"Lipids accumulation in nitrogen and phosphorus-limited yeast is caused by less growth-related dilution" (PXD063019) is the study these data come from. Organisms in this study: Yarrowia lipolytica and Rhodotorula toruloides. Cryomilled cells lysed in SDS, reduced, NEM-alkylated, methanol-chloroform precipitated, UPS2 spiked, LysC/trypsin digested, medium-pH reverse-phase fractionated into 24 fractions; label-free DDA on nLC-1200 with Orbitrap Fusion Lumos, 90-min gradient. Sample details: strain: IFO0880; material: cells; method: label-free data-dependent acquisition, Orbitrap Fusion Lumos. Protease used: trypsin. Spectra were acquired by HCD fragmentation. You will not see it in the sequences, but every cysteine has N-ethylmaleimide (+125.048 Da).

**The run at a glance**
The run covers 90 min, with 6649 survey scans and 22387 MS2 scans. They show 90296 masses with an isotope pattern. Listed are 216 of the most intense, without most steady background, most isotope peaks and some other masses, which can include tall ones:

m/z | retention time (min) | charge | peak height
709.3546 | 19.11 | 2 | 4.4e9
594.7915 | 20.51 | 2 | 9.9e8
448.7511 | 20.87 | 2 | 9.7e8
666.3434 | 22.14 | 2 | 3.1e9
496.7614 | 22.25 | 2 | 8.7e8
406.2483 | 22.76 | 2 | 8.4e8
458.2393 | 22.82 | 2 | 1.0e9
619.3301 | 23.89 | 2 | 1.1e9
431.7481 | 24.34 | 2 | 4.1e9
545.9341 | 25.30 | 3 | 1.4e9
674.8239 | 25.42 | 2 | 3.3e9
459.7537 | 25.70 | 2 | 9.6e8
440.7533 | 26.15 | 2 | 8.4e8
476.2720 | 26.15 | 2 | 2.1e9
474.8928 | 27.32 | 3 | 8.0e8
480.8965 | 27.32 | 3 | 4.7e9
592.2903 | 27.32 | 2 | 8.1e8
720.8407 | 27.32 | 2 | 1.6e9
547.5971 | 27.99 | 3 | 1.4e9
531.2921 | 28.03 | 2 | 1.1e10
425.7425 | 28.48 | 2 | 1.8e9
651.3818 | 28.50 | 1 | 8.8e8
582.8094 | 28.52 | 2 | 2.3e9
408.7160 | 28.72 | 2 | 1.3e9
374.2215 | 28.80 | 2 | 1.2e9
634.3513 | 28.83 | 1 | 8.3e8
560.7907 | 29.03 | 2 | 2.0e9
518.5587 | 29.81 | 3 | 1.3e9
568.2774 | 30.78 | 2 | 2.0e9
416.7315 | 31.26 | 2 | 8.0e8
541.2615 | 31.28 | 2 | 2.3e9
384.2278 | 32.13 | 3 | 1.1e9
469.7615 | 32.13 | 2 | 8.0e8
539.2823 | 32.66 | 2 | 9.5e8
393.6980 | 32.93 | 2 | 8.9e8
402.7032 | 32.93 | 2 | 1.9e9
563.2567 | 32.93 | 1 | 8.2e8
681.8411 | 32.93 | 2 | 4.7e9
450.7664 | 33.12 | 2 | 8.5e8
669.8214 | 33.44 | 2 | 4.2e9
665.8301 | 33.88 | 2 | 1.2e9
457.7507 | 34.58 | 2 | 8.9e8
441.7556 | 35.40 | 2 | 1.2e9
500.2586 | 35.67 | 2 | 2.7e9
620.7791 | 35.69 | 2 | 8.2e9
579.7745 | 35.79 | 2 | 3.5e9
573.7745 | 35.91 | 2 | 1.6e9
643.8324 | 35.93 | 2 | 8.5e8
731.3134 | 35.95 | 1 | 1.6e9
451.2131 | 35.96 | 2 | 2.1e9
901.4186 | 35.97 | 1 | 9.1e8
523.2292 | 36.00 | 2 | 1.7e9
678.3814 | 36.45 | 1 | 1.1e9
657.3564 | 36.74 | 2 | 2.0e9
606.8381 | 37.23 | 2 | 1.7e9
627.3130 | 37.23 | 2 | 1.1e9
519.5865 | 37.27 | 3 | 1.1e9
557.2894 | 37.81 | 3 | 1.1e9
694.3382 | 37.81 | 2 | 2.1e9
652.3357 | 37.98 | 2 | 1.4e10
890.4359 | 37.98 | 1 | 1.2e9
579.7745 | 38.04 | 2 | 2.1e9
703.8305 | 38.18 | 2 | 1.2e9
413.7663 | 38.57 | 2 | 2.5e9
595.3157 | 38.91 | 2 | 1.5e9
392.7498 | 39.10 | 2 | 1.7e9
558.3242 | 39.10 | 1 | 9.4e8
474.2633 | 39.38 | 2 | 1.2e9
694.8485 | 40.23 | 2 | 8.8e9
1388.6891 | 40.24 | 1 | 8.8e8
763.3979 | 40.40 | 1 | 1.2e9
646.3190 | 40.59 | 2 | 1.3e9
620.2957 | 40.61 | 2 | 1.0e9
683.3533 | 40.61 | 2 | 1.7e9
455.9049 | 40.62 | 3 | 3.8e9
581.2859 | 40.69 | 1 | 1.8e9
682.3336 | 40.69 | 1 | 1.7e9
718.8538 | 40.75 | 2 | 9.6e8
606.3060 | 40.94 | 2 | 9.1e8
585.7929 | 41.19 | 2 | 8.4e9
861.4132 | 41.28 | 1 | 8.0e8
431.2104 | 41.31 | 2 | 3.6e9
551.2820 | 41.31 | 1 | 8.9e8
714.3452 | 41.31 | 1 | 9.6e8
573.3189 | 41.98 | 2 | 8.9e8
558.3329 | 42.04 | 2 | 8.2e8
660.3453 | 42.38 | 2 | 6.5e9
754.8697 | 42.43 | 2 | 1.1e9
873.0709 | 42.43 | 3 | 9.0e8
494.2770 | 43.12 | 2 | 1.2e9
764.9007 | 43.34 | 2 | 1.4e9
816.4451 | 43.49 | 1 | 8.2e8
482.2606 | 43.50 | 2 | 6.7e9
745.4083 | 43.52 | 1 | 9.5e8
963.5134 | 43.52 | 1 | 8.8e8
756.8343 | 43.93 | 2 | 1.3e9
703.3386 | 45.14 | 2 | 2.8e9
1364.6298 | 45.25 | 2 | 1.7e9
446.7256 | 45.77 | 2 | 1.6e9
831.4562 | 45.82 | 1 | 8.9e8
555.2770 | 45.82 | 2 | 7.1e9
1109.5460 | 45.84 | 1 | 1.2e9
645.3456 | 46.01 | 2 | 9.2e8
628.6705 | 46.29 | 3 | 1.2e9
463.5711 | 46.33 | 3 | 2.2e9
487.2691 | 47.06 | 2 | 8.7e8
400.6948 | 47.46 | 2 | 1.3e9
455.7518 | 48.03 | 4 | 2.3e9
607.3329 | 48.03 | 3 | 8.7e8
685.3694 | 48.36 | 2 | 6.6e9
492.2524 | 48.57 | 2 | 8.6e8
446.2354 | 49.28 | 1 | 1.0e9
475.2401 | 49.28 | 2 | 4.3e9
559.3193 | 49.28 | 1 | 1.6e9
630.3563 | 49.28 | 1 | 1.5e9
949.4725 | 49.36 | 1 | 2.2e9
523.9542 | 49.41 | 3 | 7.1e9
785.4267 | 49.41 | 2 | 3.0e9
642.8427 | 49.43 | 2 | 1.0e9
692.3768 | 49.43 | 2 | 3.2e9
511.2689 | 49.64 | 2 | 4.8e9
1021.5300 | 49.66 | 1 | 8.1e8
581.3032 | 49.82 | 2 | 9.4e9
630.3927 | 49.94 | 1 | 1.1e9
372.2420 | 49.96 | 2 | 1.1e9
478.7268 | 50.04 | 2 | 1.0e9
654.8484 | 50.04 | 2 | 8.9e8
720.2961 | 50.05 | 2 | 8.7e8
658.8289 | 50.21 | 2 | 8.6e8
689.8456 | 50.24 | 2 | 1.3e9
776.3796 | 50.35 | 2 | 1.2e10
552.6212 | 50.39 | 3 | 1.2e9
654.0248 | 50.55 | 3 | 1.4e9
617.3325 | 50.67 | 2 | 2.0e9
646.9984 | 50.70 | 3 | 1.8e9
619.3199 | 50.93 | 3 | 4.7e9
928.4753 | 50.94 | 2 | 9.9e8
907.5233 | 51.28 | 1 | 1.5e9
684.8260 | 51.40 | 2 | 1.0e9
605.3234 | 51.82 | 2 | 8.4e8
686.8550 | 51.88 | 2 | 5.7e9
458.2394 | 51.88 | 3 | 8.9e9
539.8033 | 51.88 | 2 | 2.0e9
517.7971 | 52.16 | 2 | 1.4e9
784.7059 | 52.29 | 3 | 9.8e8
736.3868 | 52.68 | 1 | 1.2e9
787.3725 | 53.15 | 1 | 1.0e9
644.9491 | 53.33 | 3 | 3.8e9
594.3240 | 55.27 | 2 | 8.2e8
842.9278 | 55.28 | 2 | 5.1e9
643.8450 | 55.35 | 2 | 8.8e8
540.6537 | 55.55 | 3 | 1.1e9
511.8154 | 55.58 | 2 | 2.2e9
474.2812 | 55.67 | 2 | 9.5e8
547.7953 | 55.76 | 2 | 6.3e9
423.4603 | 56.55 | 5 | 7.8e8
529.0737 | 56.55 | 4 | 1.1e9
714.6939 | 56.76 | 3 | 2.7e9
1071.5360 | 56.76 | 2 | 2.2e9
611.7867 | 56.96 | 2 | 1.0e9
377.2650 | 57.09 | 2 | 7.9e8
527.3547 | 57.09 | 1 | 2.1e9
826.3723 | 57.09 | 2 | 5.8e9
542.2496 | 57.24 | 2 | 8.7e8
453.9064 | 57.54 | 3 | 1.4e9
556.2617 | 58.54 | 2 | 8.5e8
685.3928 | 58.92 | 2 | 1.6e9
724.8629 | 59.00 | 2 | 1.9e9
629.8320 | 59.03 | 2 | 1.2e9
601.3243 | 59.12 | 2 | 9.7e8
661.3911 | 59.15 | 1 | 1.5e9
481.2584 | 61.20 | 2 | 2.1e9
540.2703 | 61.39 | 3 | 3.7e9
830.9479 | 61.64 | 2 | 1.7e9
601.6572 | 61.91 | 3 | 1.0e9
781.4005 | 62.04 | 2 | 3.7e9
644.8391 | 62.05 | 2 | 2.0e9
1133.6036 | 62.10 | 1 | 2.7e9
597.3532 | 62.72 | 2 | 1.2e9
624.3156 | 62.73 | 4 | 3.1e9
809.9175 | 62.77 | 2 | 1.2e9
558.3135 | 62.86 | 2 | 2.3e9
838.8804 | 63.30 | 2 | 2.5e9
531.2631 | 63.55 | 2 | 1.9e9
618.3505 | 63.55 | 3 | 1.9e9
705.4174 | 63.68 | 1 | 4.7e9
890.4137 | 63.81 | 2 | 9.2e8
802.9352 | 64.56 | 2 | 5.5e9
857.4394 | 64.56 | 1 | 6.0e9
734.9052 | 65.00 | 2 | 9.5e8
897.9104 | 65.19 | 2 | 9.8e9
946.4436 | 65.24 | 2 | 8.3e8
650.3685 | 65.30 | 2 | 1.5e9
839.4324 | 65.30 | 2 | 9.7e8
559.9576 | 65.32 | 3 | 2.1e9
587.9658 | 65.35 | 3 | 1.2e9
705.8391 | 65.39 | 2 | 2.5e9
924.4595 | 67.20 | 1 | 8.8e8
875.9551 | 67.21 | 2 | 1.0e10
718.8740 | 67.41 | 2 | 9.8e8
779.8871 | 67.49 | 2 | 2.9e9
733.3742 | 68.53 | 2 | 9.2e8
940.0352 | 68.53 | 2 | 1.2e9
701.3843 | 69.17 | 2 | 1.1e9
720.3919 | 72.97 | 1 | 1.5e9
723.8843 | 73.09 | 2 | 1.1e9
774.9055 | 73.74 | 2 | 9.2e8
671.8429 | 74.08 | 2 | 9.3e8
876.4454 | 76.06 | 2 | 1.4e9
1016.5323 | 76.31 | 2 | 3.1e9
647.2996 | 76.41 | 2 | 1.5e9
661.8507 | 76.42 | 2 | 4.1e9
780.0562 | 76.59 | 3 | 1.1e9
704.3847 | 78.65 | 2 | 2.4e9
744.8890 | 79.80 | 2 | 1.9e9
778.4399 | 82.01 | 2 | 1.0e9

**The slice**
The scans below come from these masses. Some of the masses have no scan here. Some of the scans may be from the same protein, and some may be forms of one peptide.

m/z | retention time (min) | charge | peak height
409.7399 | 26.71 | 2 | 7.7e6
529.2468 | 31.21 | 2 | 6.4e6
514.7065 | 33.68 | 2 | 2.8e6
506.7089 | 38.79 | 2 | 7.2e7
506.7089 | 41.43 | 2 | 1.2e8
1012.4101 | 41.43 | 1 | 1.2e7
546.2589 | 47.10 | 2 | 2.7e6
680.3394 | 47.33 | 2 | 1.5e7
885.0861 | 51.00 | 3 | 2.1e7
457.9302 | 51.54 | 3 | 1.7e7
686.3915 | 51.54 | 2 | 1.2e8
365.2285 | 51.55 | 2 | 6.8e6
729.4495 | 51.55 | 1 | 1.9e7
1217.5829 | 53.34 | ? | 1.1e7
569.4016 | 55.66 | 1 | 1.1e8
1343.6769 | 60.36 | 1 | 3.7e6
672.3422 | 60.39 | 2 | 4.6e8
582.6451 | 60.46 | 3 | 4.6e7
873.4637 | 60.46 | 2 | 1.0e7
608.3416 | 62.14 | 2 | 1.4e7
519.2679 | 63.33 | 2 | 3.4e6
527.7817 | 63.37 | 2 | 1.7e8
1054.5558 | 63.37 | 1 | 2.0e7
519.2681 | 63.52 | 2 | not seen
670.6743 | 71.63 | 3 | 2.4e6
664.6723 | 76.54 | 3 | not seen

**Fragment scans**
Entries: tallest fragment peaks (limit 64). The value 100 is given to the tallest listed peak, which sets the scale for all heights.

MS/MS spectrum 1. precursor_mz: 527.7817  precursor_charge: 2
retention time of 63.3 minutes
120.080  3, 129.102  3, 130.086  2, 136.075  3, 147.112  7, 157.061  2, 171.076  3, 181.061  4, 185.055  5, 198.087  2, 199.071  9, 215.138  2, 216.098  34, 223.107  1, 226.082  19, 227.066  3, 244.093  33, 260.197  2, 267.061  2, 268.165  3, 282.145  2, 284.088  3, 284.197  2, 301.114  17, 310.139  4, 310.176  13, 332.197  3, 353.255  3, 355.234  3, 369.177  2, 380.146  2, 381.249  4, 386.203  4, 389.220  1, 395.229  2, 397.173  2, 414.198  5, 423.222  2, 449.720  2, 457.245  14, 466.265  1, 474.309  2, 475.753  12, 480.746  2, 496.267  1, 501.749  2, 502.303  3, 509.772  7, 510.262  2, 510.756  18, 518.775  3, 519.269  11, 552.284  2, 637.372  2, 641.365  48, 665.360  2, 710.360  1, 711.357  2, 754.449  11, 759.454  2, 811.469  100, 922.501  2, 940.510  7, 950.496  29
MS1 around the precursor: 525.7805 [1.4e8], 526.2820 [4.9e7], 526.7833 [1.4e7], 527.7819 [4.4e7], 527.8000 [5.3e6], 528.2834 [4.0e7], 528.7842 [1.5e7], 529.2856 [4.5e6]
Annotation:
120.080	immonium F
129.102	y1-H2O
130.086	y1-NH3
136.075	immonium Y
147.112	y1
216.098	a2
226.082	b2-H2O
227.066	b2-NH3
244.093	b2
284.088	b3-NH3
284.197	int(GIL)
301.114	b3
310.176	y2
332.197	int(LAF)
355.234	int(GILA)
386.203	a4
397.173	b4-NH3
414.198	b4
457.245	y3
518.775	prec-H2O(2+)
519.269	prec-NH3(2+)
641.365	y5
754.449	y6
811.469	y7
922.501	y8-H2O
940.510	y8
Potential peptides:
* NEGILAFYK: high
From: RHTO0S14e00804g1_1 (RHTO0S_14e00804g, A0A061BJN1)

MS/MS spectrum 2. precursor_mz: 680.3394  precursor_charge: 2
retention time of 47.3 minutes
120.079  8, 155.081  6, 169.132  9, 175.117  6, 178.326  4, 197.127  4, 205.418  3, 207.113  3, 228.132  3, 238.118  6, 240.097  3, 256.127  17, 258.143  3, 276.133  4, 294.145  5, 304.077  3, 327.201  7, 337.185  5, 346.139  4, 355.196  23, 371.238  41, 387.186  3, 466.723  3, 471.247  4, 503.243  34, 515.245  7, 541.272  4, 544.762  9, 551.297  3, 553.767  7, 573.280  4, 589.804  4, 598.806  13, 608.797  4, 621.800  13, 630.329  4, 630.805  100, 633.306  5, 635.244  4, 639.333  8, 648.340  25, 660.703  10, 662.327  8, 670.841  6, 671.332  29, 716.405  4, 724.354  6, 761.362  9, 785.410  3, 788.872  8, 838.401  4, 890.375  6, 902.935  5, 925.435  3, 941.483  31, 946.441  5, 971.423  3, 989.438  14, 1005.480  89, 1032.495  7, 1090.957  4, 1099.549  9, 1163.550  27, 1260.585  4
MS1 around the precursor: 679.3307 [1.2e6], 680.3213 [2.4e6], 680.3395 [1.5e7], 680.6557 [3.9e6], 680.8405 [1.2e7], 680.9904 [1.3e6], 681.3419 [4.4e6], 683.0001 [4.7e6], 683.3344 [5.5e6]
Annotation:
120.079	immonium F
155.081	int(PG)
169.132	a2
175.117	y1
197.127	b2
238.118	int(PGT-H2O)
256.127	int(PGT)
276.133	int(FQ)
327.201	a4
337.185	b4-H2O
355.196	b4
371.238	y3
471.247	y8-CH4SO(2+)
503.243	y8(2+)
544.762	y9-H2O(2+)
553.767	y9(2+)
598.806	y11-CH4SO(2+)
621.800	y11-H2O(2+)
630.805	y11(2+)
633.306	y5
635.244	int(PFQM[Oxidation]D)
648.340	prec-CH4SO(2+)
671.332	prec-H2O(2+)
761.362	y6
925.435	b9-CH4SO
941.483	y8-CH4SO
971.423	b9-H2O
989.438	b9
1005.480	y8
1099.549	y10-CH4SO
1163.550	y10
Potential peptides:
* VPGTPFQM[Oxidation]DPVR: high
From: a variant or close relative of BY PROTMAP: gi|814543927|emb|CEQ38821.1| SPOSA6832_00270, partial [Sporidiobolus salmonicolor] (FGENESH: predicted gene_2.646, A0A0K3CEJ4)

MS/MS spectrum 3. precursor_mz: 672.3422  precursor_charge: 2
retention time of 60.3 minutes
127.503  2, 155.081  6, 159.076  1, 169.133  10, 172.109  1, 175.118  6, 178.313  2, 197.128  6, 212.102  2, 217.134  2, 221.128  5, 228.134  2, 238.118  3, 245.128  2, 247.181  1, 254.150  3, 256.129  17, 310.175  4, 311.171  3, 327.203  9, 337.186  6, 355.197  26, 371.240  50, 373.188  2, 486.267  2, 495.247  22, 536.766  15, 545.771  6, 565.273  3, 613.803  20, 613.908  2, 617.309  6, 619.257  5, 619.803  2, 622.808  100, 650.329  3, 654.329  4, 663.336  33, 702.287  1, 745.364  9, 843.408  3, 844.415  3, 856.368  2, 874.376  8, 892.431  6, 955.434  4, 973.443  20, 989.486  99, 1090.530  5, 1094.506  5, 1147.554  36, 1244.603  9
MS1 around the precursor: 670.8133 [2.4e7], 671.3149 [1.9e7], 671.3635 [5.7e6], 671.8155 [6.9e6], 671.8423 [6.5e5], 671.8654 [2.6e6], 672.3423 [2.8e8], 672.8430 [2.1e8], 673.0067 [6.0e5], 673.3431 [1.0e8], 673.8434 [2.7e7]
Relative to scan 2, this peptide measures about 15.99 Da lighter. The peaks in common include that scan's b2, b4, y1 and y3. Shifted by that mass, divided by the ion's charge: scan 2's b9 to 973.443, y5 to 617.309, y6 to 745.364, y8 to 989.486, y8(2+) to 495.247.
Annotation:
155.081	int(PG)
159.076	int(GT)
169.133	a2
175.118	y1
197.128	b2
217.134	int(PF-CO)
238.118	int(PGT-H2O)
245.128	int(PF)
254.150	b3
256.129	int(PGT)
327.203	a4
337.186	b4-H2O
355.197	b4
371.240	y3
373.188	y6(2+)
486.267	y4
495.247	y8(2+)
536.766	y9-H2O(2+)
545.771	y9(2+)
565.273	y10-H2O(2+)
613.803	y11-H2O(2+)
617.309	y5
619.257	int(PFQMD)
622.808	y11(2+)
663.336	prec-H2O(2+)
745.364	y6
892.431	y7
955.434	b9-H2O
973.443	b9
989.486	y8
1090.530	y9
1147.554	y10
1244.603	y11
Potential peptides:
* VPGTPFQMDPVR: high
From: a variant or close relative of BY PROTMAP: gi|814543927|emb|CEQ38821.1| SPOSA6832_00270, partial [Sporidiobolus salmonicolor] (FGENESH: predicted gene_2.646, A0A0K3CEJ4)

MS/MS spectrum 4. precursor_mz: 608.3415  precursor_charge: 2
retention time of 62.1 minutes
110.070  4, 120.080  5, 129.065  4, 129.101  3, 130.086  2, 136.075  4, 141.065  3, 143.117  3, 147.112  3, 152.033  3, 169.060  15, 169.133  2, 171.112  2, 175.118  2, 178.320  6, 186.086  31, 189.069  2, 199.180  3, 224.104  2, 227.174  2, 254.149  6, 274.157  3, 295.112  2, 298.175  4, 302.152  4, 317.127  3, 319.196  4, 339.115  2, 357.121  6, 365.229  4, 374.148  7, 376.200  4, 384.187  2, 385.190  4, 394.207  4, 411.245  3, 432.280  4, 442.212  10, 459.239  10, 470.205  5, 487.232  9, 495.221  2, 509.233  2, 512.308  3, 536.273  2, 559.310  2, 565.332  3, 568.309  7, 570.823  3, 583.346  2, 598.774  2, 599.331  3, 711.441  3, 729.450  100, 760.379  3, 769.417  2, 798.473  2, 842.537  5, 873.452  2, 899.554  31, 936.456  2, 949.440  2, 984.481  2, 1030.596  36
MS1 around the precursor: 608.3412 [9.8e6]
Annotation:
129.101	y1-H2O
130.086	y1-NH3
143.117	int(GI-CO)
147.112	y1
169.060	b2-NH3
171.112	int(GI)
186.086	b2
189.069	int(MG)
298.175	int(PTV)
302.152	int(MGI)
317.127	b3
319.196	y3
357.121	b4-NH3
365.229	y7(2+)
374.148	b4
432.280	y4
459.239	a5
470.205	b5-NH3
487.232	b5
512.308	int(PTVLT)
570.823	y11-H2O(2+)
583.346	int(PTVLTA)
599.331	prec-H2O(2+)
711.441	y7-H2O
729.450	y7
842.537	y8
899.554	y9
1030.596	y10
Potential peptides:
* GQMGIPTVLTAK: high
From: BY PROTMAP: gi|814543927|emb|CEQ38821.1| SPOSA6832_00270, partial [Sporidiobolus salmonicolor] (FGENESH: predicted gene_2.646, A0A0K3CEJ4)

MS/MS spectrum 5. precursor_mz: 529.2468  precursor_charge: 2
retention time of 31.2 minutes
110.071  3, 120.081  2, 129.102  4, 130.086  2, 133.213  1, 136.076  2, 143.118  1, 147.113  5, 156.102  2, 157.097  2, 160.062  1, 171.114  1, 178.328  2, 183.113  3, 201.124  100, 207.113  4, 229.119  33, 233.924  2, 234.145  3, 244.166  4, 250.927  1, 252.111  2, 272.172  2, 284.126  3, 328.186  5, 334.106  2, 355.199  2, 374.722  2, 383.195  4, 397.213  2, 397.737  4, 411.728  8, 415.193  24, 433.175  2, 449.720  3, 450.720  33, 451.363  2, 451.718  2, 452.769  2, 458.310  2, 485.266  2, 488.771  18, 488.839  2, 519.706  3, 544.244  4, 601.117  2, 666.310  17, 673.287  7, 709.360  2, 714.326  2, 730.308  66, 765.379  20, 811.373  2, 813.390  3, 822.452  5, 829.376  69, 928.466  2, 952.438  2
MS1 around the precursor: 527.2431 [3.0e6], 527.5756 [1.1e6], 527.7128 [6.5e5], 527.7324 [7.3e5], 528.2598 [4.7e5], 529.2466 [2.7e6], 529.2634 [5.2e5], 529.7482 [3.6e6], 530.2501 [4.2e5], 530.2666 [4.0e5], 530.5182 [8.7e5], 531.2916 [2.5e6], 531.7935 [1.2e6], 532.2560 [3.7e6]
Annotation:
129.102	y1-H2O
130.086	y1-NH3
136.076	immonium Y
147.113	y1
157.097	int(VG)
201.124	a2
229.119	b2
234.145	y2
328.186	b3
334.106	int(GEM[Oxidation])
383.195	y7-CH4SO(2+)
397.213	y3
415.193	y7(2+)
433.175	int(VGEM[Oxidation])
544.244	y4
666.310	y6-CH4SO
673.287	y5
730.308	y6
765.379	y7-CH4SO
811.373	y7-H2O
829.376	y7
Potential peptides:
* DIVGEM[Oxidation]YSK: high
From: RHTO0S14e00804g1_1 (RHTO0S_14e00804g, A0A061BJN1)

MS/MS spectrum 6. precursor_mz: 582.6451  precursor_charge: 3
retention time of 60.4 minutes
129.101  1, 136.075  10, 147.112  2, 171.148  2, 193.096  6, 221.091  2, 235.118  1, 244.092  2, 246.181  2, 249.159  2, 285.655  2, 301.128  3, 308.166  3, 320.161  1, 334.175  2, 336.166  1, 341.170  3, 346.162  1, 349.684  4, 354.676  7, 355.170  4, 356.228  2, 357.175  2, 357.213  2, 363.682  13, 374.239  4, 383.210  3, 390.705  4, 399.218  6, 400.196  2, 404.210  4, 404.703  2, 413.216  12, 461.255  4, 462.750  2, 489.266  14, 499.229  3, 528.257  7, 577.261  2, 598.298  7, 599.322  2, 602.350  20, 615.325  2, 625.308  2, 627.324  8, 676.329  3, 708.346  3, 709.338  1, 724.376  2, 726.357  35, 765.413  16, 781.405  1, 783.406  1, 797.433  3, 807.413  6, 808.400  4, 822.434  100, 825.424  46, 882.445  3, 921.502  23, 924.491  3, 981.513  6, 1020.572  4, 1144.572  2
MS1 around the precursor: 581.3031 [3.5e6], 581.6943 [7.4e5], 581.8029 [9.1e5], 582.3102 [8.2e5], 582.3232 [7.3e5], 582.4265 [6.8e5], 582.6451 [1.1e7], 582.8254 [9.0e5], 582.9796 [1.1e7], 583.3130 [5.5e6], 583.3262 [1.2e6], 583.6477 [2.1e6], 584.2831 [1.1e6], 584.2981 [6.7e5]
Annotation:
129.101	y1-H2O
136.075	immonium Y
147.112	y1
193.096	int(GY-CO)
221.091	int(GY)
235.118	int(PH)
244.092	int(DQ)
246.181	y2
301.128	int(HY)
320.161	int(VGY)
334.175	int(GYI)
336.166	b3
354.676	b6-H2O(2+)
355.170	b6-NH3(2+)
356.228	y3-H2O
357.175	int(IDQ)
357.213	y3-NH3
363.682	b6(2+)
374.239	y3
383.210	y6(2+)
400.196	int(HYV)
404.210	b7-H2O(2+)
404.703	b7-NH3(2+)
413.216	b7(2+)
461.255	y8(2+)
462.750	b8(2+)
489.266	y4
499.229	b4
528.257	int(HYVQ)
598.298	b5
602.350	y5
625.308	int(PHYVQ)
708.346	b6-H2O
724.376	int(PHYVQV)
726.357	b6
765.413	y6
797.433	a7
807.413	b7-H2O
808.400	b7-NH3
822.434	y7
825.424	b7
921.502	y8
924.491	b8
981.513	b9
1020.572	y9
1144.572	b10
Potential peptides:
* TPHYVQVVGYIDQVK: high
From: Macrofage activating glycoprotein (AAT19DRAFT_11470, A0A2S9ZWV8)

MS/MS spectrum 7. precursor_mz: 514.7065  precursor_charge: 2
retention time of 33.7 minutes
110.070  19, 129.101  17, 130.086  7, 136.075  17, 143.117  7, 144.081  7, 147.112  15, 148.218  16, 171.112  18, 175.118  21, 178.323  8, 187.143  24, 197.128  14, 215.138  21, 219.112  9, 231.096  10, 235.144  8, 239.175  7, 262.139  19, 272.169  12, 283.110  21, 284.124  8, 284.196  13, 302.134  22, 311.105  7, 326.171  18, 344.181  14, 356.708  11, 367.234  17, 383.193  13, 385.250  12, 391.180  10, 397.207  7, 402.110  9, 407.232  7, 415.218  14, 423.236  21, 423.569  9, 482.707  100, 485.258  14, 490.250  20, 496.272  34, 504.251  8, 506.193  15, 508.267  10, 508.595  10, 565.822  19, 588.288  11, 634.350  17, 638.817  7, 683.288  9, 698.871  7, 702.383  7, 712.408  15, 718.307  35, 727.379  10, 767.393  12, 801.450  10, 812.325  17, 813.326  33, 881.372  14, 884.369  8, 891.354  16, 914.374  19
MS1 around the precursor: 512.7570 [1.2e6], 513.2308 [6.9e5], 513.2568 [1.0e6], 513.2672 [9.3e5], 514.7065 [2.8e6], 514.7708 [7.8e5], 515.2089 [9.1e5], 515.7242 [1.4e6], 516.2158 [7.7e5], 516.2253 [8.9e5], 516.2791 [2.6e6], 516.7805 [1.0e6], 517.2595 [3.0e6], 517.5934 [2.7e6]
Annotation:
129.101	y1-H2O
130.086	y1-NH3
136.075	immonium Y
147.112	y1
262.139	y2
283.110	a2
311.105	b2
391.180	y3
482.707	prec-CH4SO(2+)
490.250	y4
506.193	prec-NH3(2+)
718.307	y5
881.372	y6
Potential peptides:
* M[Oxidation]YCVEDK: high
From: BY PROTMAP: gi|814543927|emb|CEQ38821.1| SPOSA6832_00270, partial [Sporidiobolus salmonicolor] (FGENESH: predicted gene_2.646, A0A0K3CEJ4)

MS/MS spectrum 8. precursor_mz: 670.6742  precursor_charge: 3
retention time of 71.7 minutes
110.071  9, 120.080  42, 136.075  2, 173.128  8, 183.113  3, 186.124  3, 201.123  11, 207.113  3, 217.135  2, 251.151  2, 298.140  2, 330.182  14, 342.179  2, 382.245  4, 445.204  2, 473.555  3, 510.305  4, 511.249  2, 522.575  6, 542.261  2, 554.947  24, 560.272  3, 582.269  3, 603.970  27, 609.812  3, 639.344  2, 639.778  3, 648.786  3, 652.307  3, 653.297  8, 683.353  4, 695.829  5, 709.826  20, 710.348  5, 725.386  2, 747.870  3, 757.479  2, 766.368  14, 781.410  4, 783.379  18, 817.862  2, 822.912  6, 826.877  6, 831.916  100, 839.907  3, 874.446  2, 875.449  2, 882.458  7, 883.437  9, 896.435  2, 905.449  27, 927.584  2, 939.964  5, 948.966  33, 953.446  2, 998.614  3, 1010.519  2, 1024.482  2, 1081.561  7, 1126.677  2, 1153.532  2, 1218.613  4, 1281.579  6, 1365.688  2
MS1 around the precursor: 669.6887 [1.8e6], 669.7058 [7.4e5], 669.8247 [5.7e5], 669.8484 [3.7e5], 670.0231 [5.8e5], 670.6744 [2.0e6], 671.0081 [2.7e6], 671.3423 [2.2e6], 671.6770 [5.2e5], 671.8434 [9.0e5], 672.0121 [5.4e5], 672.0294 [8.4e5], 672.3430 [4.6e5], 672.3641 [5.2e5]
Annotation:
110.071	immonium H
120.080	immonium F
173.128	a2
183.113	b2-H2O
201.123	b2
251.151	int(HI)
298.140	int(PAE)
330.182	b3-H2O
382.245	y3
445.204	int(FPAE)
510.305	y5
554.947	y16(3+)
582.269	int(PAEFH)
603.970	y17(3+)
609.812	y12(2+)
639.344	y6
683.353	y13(2+)
747.870	y14(2+)
781.410	y8
783.379	y15(2+)
822.912	y16-H2O(2+)
831.916	y16(2+)
882.458	y9
896.435	y17-H2O(2+)
905.449	y17(2+)
939.964	b18(2+)
948.966	y18(2+)
1010.519	y10
1081.561	y11
1218.613	y12
1365.688	y13
Potential peptides:
* ISFPAEFHAQTAAEGAHIL: high
From: BY PROTMAP: gi|814543927|emb|CEQ38821.1| SPOSA6832_00270, partial [Sporidiobolus salmonicolor] (FGENESH: predicted gene_2.646, A0A0K3CEJ4)

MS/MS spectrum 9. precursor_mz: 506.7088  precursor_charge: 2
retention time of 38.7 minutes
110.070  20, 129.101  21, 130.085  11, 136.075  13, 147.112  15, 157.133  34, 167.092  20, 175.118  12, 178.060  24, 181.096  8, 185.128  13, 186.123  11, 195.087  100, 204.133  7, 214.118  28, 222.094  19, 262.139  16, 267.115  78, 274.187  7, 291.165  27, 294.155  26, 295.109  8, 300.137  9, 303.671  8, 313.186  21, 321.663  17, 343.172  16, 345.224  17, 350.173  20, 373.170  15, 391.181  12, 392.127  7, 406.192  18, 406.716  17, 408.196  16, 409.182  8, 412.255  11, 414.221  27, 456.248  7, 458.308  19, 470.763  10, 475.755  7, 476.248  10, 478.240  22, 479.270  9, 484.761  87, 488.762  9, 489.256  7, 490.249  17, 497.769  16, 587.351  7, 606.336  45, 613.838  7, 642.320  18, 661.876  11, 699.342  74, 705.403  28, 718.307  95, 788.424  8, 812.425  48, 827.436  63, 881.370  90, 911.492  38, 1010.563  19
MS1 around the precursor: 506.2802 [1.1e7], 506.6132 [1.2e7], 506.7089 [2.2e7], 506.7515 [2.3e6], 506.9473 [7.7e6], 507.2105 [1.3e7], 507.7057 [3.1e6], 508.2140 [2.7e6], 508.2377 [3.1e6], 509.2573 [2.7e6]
Compared with scan 7, this peptide measures about 16.00 Da lighter. Recurring here: that scan's y1, y2, y3, y4, y5 and y6. Moved by the same mass: that scan's b2 to 295.109.
Annotation:
129.101	y1-H2O
130.085	y1-NH3
136.075	immonium Y
147.112	y1
262.139	y2
267.115	a2
295.109	b2
373.170	y3-H2O
391.181	y3
490.249	y4
718.307	y5
881.370	y6
Potential peptides:
* MYCVEDK: high
From: BY PROTMAP: gi|814543927|emb|CEQ38821.1| SPOSA6832_00270, partial [Sporidiobolus salmonicolor] (FGENESH: predicted gene_2.646, A0A0K3CEJ4)
Further peaks fit a co-eluting peptide: GHVNVVVIGHVDSGK, 3+, precursor 506.28. Ions: b2 195.087, y2 204.133, y3 291.165, b3 294.155, y4 406.192, b4 408.196, b6 606.336, y6 642.320, y7 699.342, b7 705.403, y8 812.425, y9 911.492, y10 1010.563

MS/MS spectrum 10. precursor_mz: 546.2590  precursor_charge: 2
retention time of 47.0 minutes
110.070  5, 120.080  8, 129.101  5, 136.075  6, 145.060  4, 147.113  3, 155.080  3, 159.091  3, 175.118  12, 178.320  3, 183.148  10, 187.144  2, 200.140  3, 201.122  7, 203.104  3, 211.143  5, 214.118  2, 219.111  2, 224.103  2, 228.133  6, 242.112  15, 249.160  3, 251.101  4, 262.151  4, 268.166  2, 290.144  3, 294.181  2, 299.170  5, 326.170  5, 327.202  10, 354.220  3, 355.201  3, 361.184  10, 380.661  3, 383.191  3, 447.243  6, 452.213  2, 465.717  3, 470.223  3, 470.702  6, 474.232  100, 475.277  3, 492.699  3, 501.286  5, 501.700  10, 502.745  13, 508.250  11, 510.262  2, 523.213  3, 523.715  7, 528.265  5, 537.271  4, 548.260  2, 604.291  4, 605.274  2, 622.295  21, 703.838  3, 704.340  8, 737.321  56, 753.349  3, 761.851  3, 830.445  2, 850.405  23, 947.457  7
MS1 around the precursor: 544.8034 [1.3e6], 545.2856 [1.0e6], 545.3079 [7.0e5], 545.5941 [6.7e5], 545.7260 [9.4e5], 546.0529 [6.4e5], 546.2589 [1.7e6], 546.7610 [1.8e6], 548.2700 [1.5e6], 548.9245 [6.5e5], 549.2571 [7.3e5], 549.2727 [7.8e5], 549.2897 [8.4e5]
Annotation:
120.080	immonium F
145.060	b2
155.080	int(GP)
175.118	y1
183.148	int(PL-CO)
211.143	int(PL)
214.118	a3
219.111	int(FA)
224.103	b3-H2O
242.112	b3
268.166	int(GPL)
290.144	y2
326.170	int(PLD)
327.202	a4
355.201	b4
361.184	y3
383.191	int(GPLD)
452.213	b5-H2O
465.717	y8-NH3(2+)
470.223	b5
474.232	y8(2+)
502.745	y9(2+)
508.250	y4
604.291	y5-H2O
605.274	y5-NH3
622.295	y5
737.321	y6
850.405	y7
947.457	y8
Potential peptides:
* SGPLDNFADR: high
From: BY PROTMAP: gi|814543927|emb|CEQ38821.1| SPOSA6832_00270, partial [Sporidiobolus salmonicolor] (FGENESH: predicted gene_2.646, A0A0K3CEJ4)

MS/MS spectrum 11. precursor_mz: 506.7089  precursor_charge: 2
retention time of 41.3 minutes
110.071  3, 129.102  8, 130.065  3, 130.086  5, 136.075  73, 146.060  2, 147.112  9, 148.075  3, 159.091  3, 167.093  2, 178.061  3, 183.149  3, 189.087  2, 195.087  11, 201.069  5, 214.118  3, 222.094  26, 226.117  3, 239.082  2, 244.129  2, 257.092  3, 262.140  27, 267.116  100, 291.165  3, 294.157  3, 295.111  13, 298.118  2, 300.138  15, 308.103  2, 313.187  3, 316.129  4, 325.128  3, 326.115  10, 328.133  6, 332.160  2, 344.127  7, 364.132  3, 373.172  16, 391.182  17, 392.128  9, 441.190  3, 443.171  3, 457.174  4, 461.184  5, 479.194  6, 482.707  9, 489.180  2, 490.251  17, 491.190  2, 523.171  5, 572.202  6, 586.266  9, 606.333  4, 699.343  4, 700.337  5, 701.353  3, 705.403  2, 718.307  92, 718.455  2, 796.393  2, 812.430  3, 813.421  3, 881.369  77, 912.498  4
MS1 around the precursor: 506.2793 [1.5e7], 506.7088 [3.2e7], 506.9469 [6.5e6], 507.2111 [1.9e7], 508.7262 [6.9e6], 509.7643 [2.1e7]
Same precursor as scan 9, but 3 min later. Shared peaks include scan 9's b2, y1, y2, y3, y4, y5 and y6.
Annotation:
129.102	y1-H2O
130.086	y1-NH3
136.075	immonium Y
147.112	y1
244.129	y2-H2O
262.140	y2
267.116	a2
295.111	b2
300.138	int(CV-CO)
328.133	int(CV)
364.132	int(YC-CO)
373.172	y3-H2O
391.182	y3
392.128	int(YC)
441.190	y6(2+)
457.174	int(CVE)
490.251	y4
523.171	b3
572.202	int(CVED)
718.307	y5
881.369	y6
Potential peptides:
* MYCVEDK: high
From: BY PROTMAP: gi|814543927|emb|CEQ38821.1| SPOSA6832_00270, partial [Sporidiobolus salmonicolor] (FGENESH: predicted gene_2.646, A0A0K3CEJ4)
Further peaks fit a co-eluting peptide: GHVNVVVIGHVDSGK, 3+, precursor 506.28. Ions: b2 195.087, y3 291.165, b3 294.157, b6 606.333, y7 699.343, b7 705.403, y8 812.430

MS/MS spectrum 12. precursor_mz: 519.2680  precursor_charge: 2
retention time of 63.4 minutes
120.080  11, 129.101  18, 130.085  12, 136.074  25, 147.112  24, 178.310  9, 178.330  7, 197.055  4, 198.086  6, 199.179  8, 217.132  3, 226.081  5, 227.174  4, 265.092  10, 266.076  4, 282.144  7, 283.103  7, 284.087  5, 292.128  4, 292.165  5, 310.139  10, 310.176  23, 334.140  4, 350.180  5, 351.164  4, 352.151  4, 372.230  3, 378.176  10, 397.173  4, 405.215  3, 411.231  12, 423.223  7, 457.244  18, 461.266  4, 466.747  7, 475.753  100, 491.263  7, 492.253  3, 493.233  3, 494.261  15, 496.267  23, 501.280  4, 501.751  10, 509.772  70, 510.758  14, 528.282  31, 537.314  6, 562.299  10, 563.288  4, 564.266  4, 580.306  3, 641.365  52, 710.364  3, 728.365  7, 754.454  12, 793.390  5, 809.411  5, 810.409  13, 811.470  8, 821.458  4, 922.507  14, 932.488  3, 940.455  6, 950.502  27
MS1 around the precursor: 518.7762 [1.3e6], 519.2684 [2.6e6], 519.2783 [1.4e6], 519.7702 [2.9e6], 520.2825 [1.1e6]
Compared with scan 1, this peptide measures about 17.03 Da lighter. Shared peaks include that scan's y1, y2, y3, y5, y6 and y7. Shifted by that mass: scan 1's b3 to 284.087, b4 to 397.173.
Annotation:
120.080	immonium F
129.101	y1-H2O
130.085	y1-NH3
136.074	immonium Y
147.112	y1
266.076	b3-H2O
284.087	b3
292.165	y2-H2O
310.176	y2
397.173	b4
457.244	y3
493.233	b5-NH3
510.758	prec-NH3(2+)
528.282	y4
564.266	b6-NH3
641.365	y5
728.365	b7
754.454	y6
811.470	y7
922.507	y8-H2O
Potential peptides:
* N[Ammonia-loss]EGILAFYK: medium
From: RHTO0S14e00804g1_1 (RHTO0S_14e00804g, A0A061BJN1), if the peptide is right

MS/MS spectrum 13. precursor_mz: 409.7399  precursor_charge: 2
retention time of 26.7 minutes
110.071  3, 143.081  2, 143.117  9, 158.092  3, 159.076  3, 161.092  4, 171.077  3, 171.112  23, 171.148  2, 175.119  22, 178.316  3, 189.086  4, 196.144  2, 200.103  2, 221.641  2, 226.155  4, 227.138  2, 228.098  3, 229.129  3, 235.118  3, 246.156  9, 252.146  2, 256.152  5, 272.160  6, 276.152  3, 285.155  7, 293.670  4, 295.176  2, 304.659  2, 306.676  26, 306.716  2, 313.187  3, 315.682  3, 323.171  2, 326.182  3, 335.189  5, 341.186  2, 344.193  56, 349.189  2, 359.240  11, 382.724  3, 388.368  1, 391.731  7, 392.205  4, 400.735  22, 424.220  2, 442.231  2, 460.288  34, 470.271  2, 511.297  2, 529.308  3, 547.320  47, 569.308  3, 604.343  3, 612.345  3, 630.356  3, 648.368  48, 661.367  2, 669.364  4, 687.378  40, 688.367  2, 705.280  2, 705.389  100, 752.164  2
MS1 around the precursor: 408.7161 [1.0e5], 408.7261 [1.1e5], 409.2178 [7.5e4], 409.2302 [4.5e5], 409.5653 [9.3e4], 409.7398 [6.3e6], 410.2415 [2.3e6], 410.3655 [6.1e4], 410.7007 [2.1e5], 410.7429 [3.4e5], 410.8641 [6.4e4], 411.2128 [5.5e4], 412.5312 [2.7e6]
Annotation:
143.117	a2
158.092	y1-NH3
159.076	int(GT)
161.092	int(TS-CO)
171.077	int(TS-H2O)
171.112	b2
175.119	y1
189.086	int(TS)
221.641	y4-H2O(2+)
229.129	y2-NH3
246.156	y2
272.160	b3
315.682	y6-H2O(2+)
341.186	b4-H2O
344.193	y7-H2O(2+)
359.240	y3
400.735	prec-H2O(2+)
442.231	b5-H2O
460.288	y4
529.308	y5-H2O
547.320	y5
630.356	y6-H2O
648.368	y6
687.378	y7-H2O
688.367	y7-NH3
705.389	y7
Potential peptides:
* LGTSTLAR: high
From: AAA domain (Dynein-related subfamily)-domain containing protein (AAT19DRAFT_9623, A0A2T0A2P8)

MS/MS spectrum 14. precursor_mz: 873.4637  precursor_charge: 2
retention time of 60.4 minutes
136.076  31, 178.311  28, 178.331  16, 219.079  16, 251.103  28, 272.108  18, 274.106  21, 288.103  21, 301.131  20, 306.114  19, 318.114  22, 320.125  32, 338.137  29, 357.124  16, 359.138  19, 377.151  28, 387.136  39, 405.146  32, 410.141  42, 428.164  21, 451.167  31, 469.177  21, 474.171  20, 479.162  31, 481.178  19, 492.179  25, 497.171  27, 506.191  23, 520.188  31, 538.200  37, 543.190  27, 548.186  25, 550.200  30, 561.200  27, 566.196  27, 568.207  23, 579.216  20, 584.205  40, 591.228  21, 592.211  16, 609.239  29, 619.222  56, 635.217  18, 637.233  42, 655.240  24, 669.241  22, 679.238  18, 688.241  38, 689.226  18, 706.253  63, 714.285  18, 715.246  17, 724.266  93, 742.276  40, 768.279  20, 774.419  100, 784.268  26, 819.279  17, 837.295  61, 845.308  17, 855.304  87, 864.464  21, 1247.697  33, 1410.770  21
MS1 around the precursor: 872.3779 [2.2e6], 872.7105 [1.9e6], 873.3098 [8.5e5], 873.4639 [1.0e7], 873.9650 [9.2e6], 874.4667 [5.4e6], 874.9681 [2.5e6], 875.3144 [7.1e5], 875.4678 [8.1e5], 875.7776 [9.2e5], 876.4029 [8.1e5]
Annotation:
136.076	immonium Y
774.419	y13(2+)
864.464	prec-H2O(2+)
1247.697	y11
1410.770	y12
Potential peptides:
* TPHYVQVVGYIDQVK: low
From: Macrofage activating glycoprotein (AAT19DRAFT_11470, A0A2S9ZWV8), if the peptide is right

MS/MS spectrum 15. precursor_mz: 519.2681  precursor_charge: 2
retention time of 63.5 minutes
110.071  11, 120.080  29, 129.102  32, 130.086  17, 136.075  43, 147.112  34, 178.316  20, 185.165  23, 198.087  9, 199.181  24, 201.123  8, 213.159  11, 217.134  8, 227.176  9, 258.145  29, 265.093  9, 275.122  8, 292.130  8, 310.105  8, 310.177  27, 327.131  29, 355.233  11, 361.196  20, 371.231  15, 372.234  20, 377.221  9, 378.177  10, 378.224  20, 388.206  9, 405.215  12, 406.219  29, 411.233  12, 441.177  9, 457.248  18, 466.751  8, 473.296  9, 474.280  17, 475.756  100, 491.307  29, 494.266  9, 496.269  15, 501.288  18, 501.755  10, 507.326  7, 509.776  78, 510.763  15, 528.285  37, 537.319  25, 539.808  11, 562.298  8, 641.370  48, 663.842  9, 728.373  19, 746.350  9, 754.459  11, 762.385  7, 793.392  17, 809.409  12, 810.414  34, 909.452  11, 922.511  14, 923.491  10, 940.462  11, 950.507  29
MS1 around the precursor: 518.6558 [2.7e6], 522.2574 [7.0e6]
Compared with scan 1, the neutral mass is about 17.03 Da lighter. Recurring here: that scan's y1, y2, y3, y5 and y6.
Annotation:
120.080	immonium F
129.102	y1-H2O
130.086	y1-NH3
136.075	immonium Y
147.112	y1
310.177	y2
457.248	y3
510.763	prec-NH3(2+)
528.285	y4
641.370	y5
728.373	b7
754.459	y6
922.511	y8-H2O
923.491	y8-NH3
Potential peptides:
* N[Ammonia-loss]EGILAFYK: medium
From: RHTO0S14e00804g1_1 (RHTO0S_14e00804g, A0A061BJN1), if the peptide is right

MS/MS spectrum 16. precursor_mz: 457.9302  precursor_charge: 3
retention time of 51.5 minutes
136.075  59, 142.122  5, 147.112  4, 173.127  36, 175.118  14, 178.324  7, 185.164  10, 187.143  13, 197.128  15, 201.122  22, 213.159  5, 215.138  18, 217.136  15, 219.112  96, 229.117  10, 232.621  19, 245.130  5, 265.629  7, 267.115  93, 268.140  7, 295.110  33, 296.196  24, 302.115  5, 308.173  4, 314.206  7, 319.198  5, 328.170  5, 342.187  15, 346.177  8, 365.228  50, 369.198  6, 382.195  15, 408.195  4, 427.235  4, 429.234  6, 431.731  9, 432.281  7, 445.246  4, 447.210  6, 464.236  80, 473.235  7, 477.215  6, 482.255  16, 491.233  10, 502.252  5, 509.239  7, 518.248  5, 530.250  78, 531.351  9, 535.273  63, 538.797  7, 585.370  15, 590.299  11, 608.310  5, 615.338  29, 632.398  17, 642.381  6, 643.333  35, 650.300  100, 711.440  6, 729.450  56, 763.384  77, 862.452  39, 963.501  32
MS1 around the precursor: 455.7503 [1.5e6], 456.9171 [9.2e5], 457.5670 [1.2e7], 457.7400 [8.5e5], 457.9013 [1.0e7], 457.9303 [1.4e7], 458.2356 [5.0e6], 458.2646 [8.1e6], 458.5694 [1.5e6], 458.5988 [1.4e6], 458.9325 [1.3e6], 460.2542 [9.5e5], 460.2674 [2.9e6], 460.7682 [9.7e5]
Relative to scan 4, this peptide measures about 156.10 Da heavier. Recurring here: scan 4's y1, y3, y4, y7 and y7(2+). Shifted by that mass: that scan's b2 to 342.187 (b3 here), b4 to 530.250 (b5 here), b5 to 643.333 (b6 here).
Annotation:
147.112	y1
201.122	y2-NH3
265.629	b5(2+)
296.196	int(TVL-H2O)
314.206	int(TVL)
319.198	y3
342.187	b3
365.228	y7(2+)
432.281	y4
502.252	a5
530.250	b5
531.351	y5
615.338	a6
632.398	y6
643.333	b6
711.440	y7-H2O
729.450	y7
Potential peptides:
* RGQMGIPTVLTAK: high
From: BY PROTMAP: gi|814543927|emb|CEQ38821.1| SPOSA6832_00270, partial [Sporidiobolus salmonicolor] (FGENESH: predicted gene_2.646, A0A0K3CEJ4)
Further peaks fit a co-eluting peptide: YMITVIDAPGHR, 3+, precursor 458.24. Ions: y1 175.118, b2 295.110, y3 369.198, b3 408.195, b4 509.239, b5 608.310

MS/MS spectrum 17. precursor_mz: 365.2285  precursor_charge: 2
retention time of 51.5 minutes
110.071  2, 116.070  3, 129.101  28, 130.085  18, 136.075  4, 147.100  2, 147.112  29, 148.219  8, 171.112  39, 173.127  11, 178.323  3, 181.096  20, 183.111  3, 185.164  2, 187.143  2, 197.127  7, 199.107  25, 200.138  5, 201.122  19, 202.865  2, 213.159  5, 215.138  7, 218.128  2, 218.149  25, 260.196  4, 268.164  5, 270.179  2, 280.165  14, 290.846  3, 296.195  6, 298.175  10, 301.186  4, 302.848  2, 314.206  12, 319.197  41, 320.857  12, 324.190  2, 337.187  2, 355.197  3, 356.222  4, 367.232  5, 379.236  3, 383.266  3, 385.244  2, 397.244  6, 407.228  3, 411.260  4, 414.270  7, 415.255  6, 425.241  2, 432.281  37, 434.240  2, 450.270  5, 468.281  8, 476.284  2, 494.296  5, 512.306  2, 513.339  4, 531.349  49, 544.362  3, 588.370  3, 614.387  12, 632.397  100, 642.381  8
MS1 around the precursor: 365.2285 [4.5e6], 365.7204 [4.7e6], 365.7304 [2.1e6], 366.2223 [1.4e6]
Compared with scan 4, the neutral mass is about 486.23 Da lighter. Shared peaks include scan 4's y1, y3 and y4.
Annotation:
129.101	y1-H2O
130.085	y1-NH3
147.112	y1
171.112	a2
181.096	b2-H2O
185.164	int(VL-CO)
187.143	int(LT-CO)
197.127	int(LT-H2O)
199.107	b2
200.138	y2-H2O
201.122	y2-NH3
213.159	int(VL)
215.138	int(LT)
218.149	y2
270.179	a3
280.165	b3-H2O
296.195	int(TVL-H2O)
298.175	b3
301.186	y3-H2O
314.206	int(TVL)
319.197	y3
356.222	prec-H2O(2+)
383.266	a4
385.244	int(VLTA)
411.260	b4
414.270	y4-H2O
415.255	y4-NH3
432.281	y4
494.296	b5-H2O
512.306	b5
513.339	y5-H2O
531.349	y5
614.387	y6-H2O
632.397	y6
Potential peptides:
* PTVLTAK: high
From: BY PROTMAP: gi|814543927|emb|CEQ38821.1| SPOSA6832_00270, partial [Sporidiobolus salmonicolor] (FGENESH: predicted gene_2.646, A0A0K3CEJ4)

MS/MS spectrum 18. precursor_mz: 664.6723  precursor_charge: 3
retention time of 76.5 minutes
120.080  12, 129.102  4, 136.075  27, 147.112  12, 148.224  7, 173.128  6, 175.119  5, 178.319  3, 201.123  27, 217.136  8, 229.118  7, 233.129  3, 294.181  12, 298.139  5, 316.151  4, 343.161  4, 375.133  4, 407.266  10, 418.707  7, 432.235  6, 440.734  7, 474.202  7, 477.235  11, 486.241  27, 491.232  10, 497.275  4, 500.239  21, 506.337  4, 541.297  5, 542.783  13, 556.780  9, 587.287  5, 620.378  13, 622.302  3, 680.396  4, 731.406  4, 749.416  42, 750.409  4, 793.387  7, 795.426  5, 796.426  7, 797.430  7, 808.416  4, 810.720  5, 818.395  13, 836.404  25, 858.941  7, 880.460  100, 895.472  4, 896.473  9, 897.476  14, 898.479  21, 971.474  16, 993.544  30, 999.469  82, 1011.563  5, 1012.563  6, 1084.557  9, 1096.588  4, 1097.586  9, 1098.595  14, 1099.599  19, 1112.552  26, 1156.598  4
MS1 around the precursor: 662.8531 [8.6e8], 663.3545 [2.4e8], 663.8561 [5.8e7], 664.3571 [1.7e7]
Annotation:
120.080	immonium F
129.102	y1-H2O
136.075	immonium Y
147.112	y1
294.181	y2
343.161	int(ENV)
375.133	int(MEN)
407.266	y3
418.707	b7(2+)
432.235	b3
440.734	y7(2+)
474.202	int(MENV)
491.232	b8-H2O(2+)
497.275	y8(2+)
500.239	b8(2+)
506.337	y4
556.780	b9(2+)
620.378	y5
622.302	b10(2+)
731.406	y6-H2O
749.416	y6
818.395	b7-H2O
836.404	b7
858.941	y14(2+)
880.460	y7
971.474	a8
993.544	y8
999.469	b8
1084.557	a9
1112.552	b9
1156.598	y9
Potential peptides:
* FQRPYGSYIMENVLFK: high
From: BY PROTMAP: gi|814543927|emb|CEQ38821.1| SPOSA6832_00270, partial [Sporidiobolus salmonicolor] (FGENESH: predicted gene_2.646, A0A0K3CEJ4)

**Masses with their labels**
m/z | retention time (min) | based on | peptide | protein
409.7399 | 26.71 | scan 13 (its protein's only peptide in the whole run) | LGTSTLAR | AAA domain (Dynein-related subfamily)-domain containing protein (A0A2T0A2P8) (rests on one peptide)
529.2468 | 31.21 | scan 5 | DIVGEM[Oxidation]YSK | RHTO0S14e00804g1_1 (A0A061BJN1)
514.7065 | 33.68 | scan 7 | M[Oxidation]YCVEDK | BY PROTMAP: gi|814543927|emb|CEQ38821.1| SPOSA6832_00270, partial [Sporidiobolus salmonicolor] (A0A0K3CEJ4)
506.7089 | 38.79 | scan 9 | MYCVEDK | BY PROTMAP: gi|814543927|emb|CEQ38821.1| SPOSA6832_00270, partial [Sporidiobolus salmonicolor] (A0A0K3CEJ4)
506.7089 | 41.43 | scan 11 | MYCVEDK | BY PROTMAP: gi|814543927|emb|CEQ38821.1| SPOSA6832_00270, partial [Sporidiobolus salmonicolor] (A0A0K3CEJ4)
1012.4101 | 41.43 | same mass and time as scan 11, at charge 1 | MYCVEDK | BY PROTMAP: gi|814543927|emb|CEQ38821.1| SPOSA6832_00270, partial [Sporidiobolus salmonicolor] (A0A0K3CEJ4)
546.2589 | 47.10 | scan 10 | SGPLDNFADR | BY PROTMAP: gi|814543927|emb|CEQ38821.1| SPOSA6832_00270, partial [Sporidiobolus salmonicolor] (A0A0K3CEJ4)
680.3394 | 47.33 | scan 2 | VPGTPFQM[Oxidation]DPVR | a variant or close relative of BY PROTMAP: gi|814543927|emb|CEQ38821.1| SPOSA6832_00270, partial [Sporidiobolus salmonicolor] (A0A0K3CEJ4)
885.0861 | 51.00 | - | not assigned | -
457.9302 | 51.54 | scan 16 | RGQMGIPTVLTAK | BY PROTMAP: gi|814543927|emb|CEQ38821.1| SPOSA6832_00270, partial [Sporidiobolus salmonicolor] (A0A0K3CEJ4)
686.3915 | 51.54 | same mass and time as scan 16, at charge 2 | RGQMGIPTVLTAK | BY PROTMAP: gi|814543927|emb|CEQ38821.1| SPOSA6832_00270, partial [Sporidiobolus salmonicolor] (A0A0K3CEJ4)
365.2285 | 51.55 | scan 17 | PTVLTAK | BY PROTMAP: gi|814543927|emb|CEQ38821.1| SPOSA6832_00270, partial [Sporidiobolus salmonicolor] (A0A0K3CEJ4)
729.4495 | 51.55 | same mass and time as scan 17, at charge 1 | PTVLTAK | BY PROTMAP: gi|814543927|emb|CEQ38821.1| SPOSA6832_00270, partial [Sporidiobolus salmonicolor] (A0A0K3CEJ4)
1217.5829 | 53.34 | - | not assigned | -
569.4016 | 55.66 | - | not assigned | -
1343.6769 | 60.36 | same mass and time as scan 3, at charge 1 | VPGTPFQMDPVR | a variant or close relative of BY PROTMAP: gi|814543927|emb|CEQ38821.1| SPOSA6832_00270, partial [Sporidiobolus salmonicolor] (A0A0K3CEJ4)
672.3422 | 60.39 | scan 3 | VPGTPFQMDPVR | a variant or close relative of BY PROTMAP: gi|814543927|emb|CEQ38821.1| SPOSA6832_00270, partial [Sporidiobolus salmonicolor] (A0A0K3CEJ4)
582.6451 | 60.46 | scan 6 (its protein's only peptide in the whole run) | TPHYVQVVGYIDQVK | Macrofage activating glycoprotein (A0A2S9ZWV8) (rests on one peptide)
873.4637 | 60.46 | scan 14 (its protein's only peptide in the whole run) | TPHYVQVVGYIDQVK (uncertain) | Macrofage activating glycoprotein (A0A2S9ZWV8), if the peptide is right (rests on one peptide)
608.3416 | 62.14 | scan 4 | GQMGIPTVLTAK | BY PROTMAP: gi|814543927|emb|CEQ38821.1| SPOSA6832_00270, partial [Sporidiobolus salmonicolor] (A0A0K3CEJ4)
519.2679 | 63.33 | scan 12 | N[Ammonia-loss]EGILAFYK (uncertain) | RHTO0S14e00804g1_1 (A0A061BJN1), if the peptide is right
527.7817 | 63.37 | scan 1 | NEGILAFYK | RHTO0S14e00804g1_1 (A0A061BJN1)
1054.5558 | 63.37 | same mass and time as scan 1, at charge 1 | NEGILAFYK | RHTO0S14e00804g1_1 (A0A061BJN1)
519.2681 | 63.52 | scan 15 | N[Ammonia-loss]EGILAFYK (uncertain) | RHTO0S14e00804g1_1 (A0A061BJN1), if the peptide is right
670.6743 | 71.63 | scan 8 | ISFPAEFHAQTAAEGAHIL | BY PROTMAP: gi|814543927|emb|CEQ38821.1| SPOSA6832_00270, partial [Sporidiobolus salmonicolor] (A0A0K3CEJ4)
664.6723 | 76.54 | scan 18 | FQRPYGSYIMENVLFK | BY PROTMAP: gi|814543927|emb|CEQ38821.1| SPOSA6832_00270, partial [Sporidiobolus salmonicolor] (A0A0K3CEJ4)

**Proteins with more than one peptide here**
- Scans 1 and 5: 2 peptides of RHTO0S14e00804g1_1 (RHTO0S_14e00804g, A0A061BJN1). These scans cover residues 68-76 and 153-161 of its 300 residues. Scans 12 and 15 may belong here too.
- Scans 2, 3, 4, 7, 8, 9, 10, 11, 16, 17 and 18: 8 peptides of BY PROTMAP: gi|814543927|emb|CEQ38821.1| SPOSA6832_00270, partial [Sporidiobolus salmonicolor] (FGENESH: predicted gene_2.646, A0A0K3CEJ4) or of its close relatives.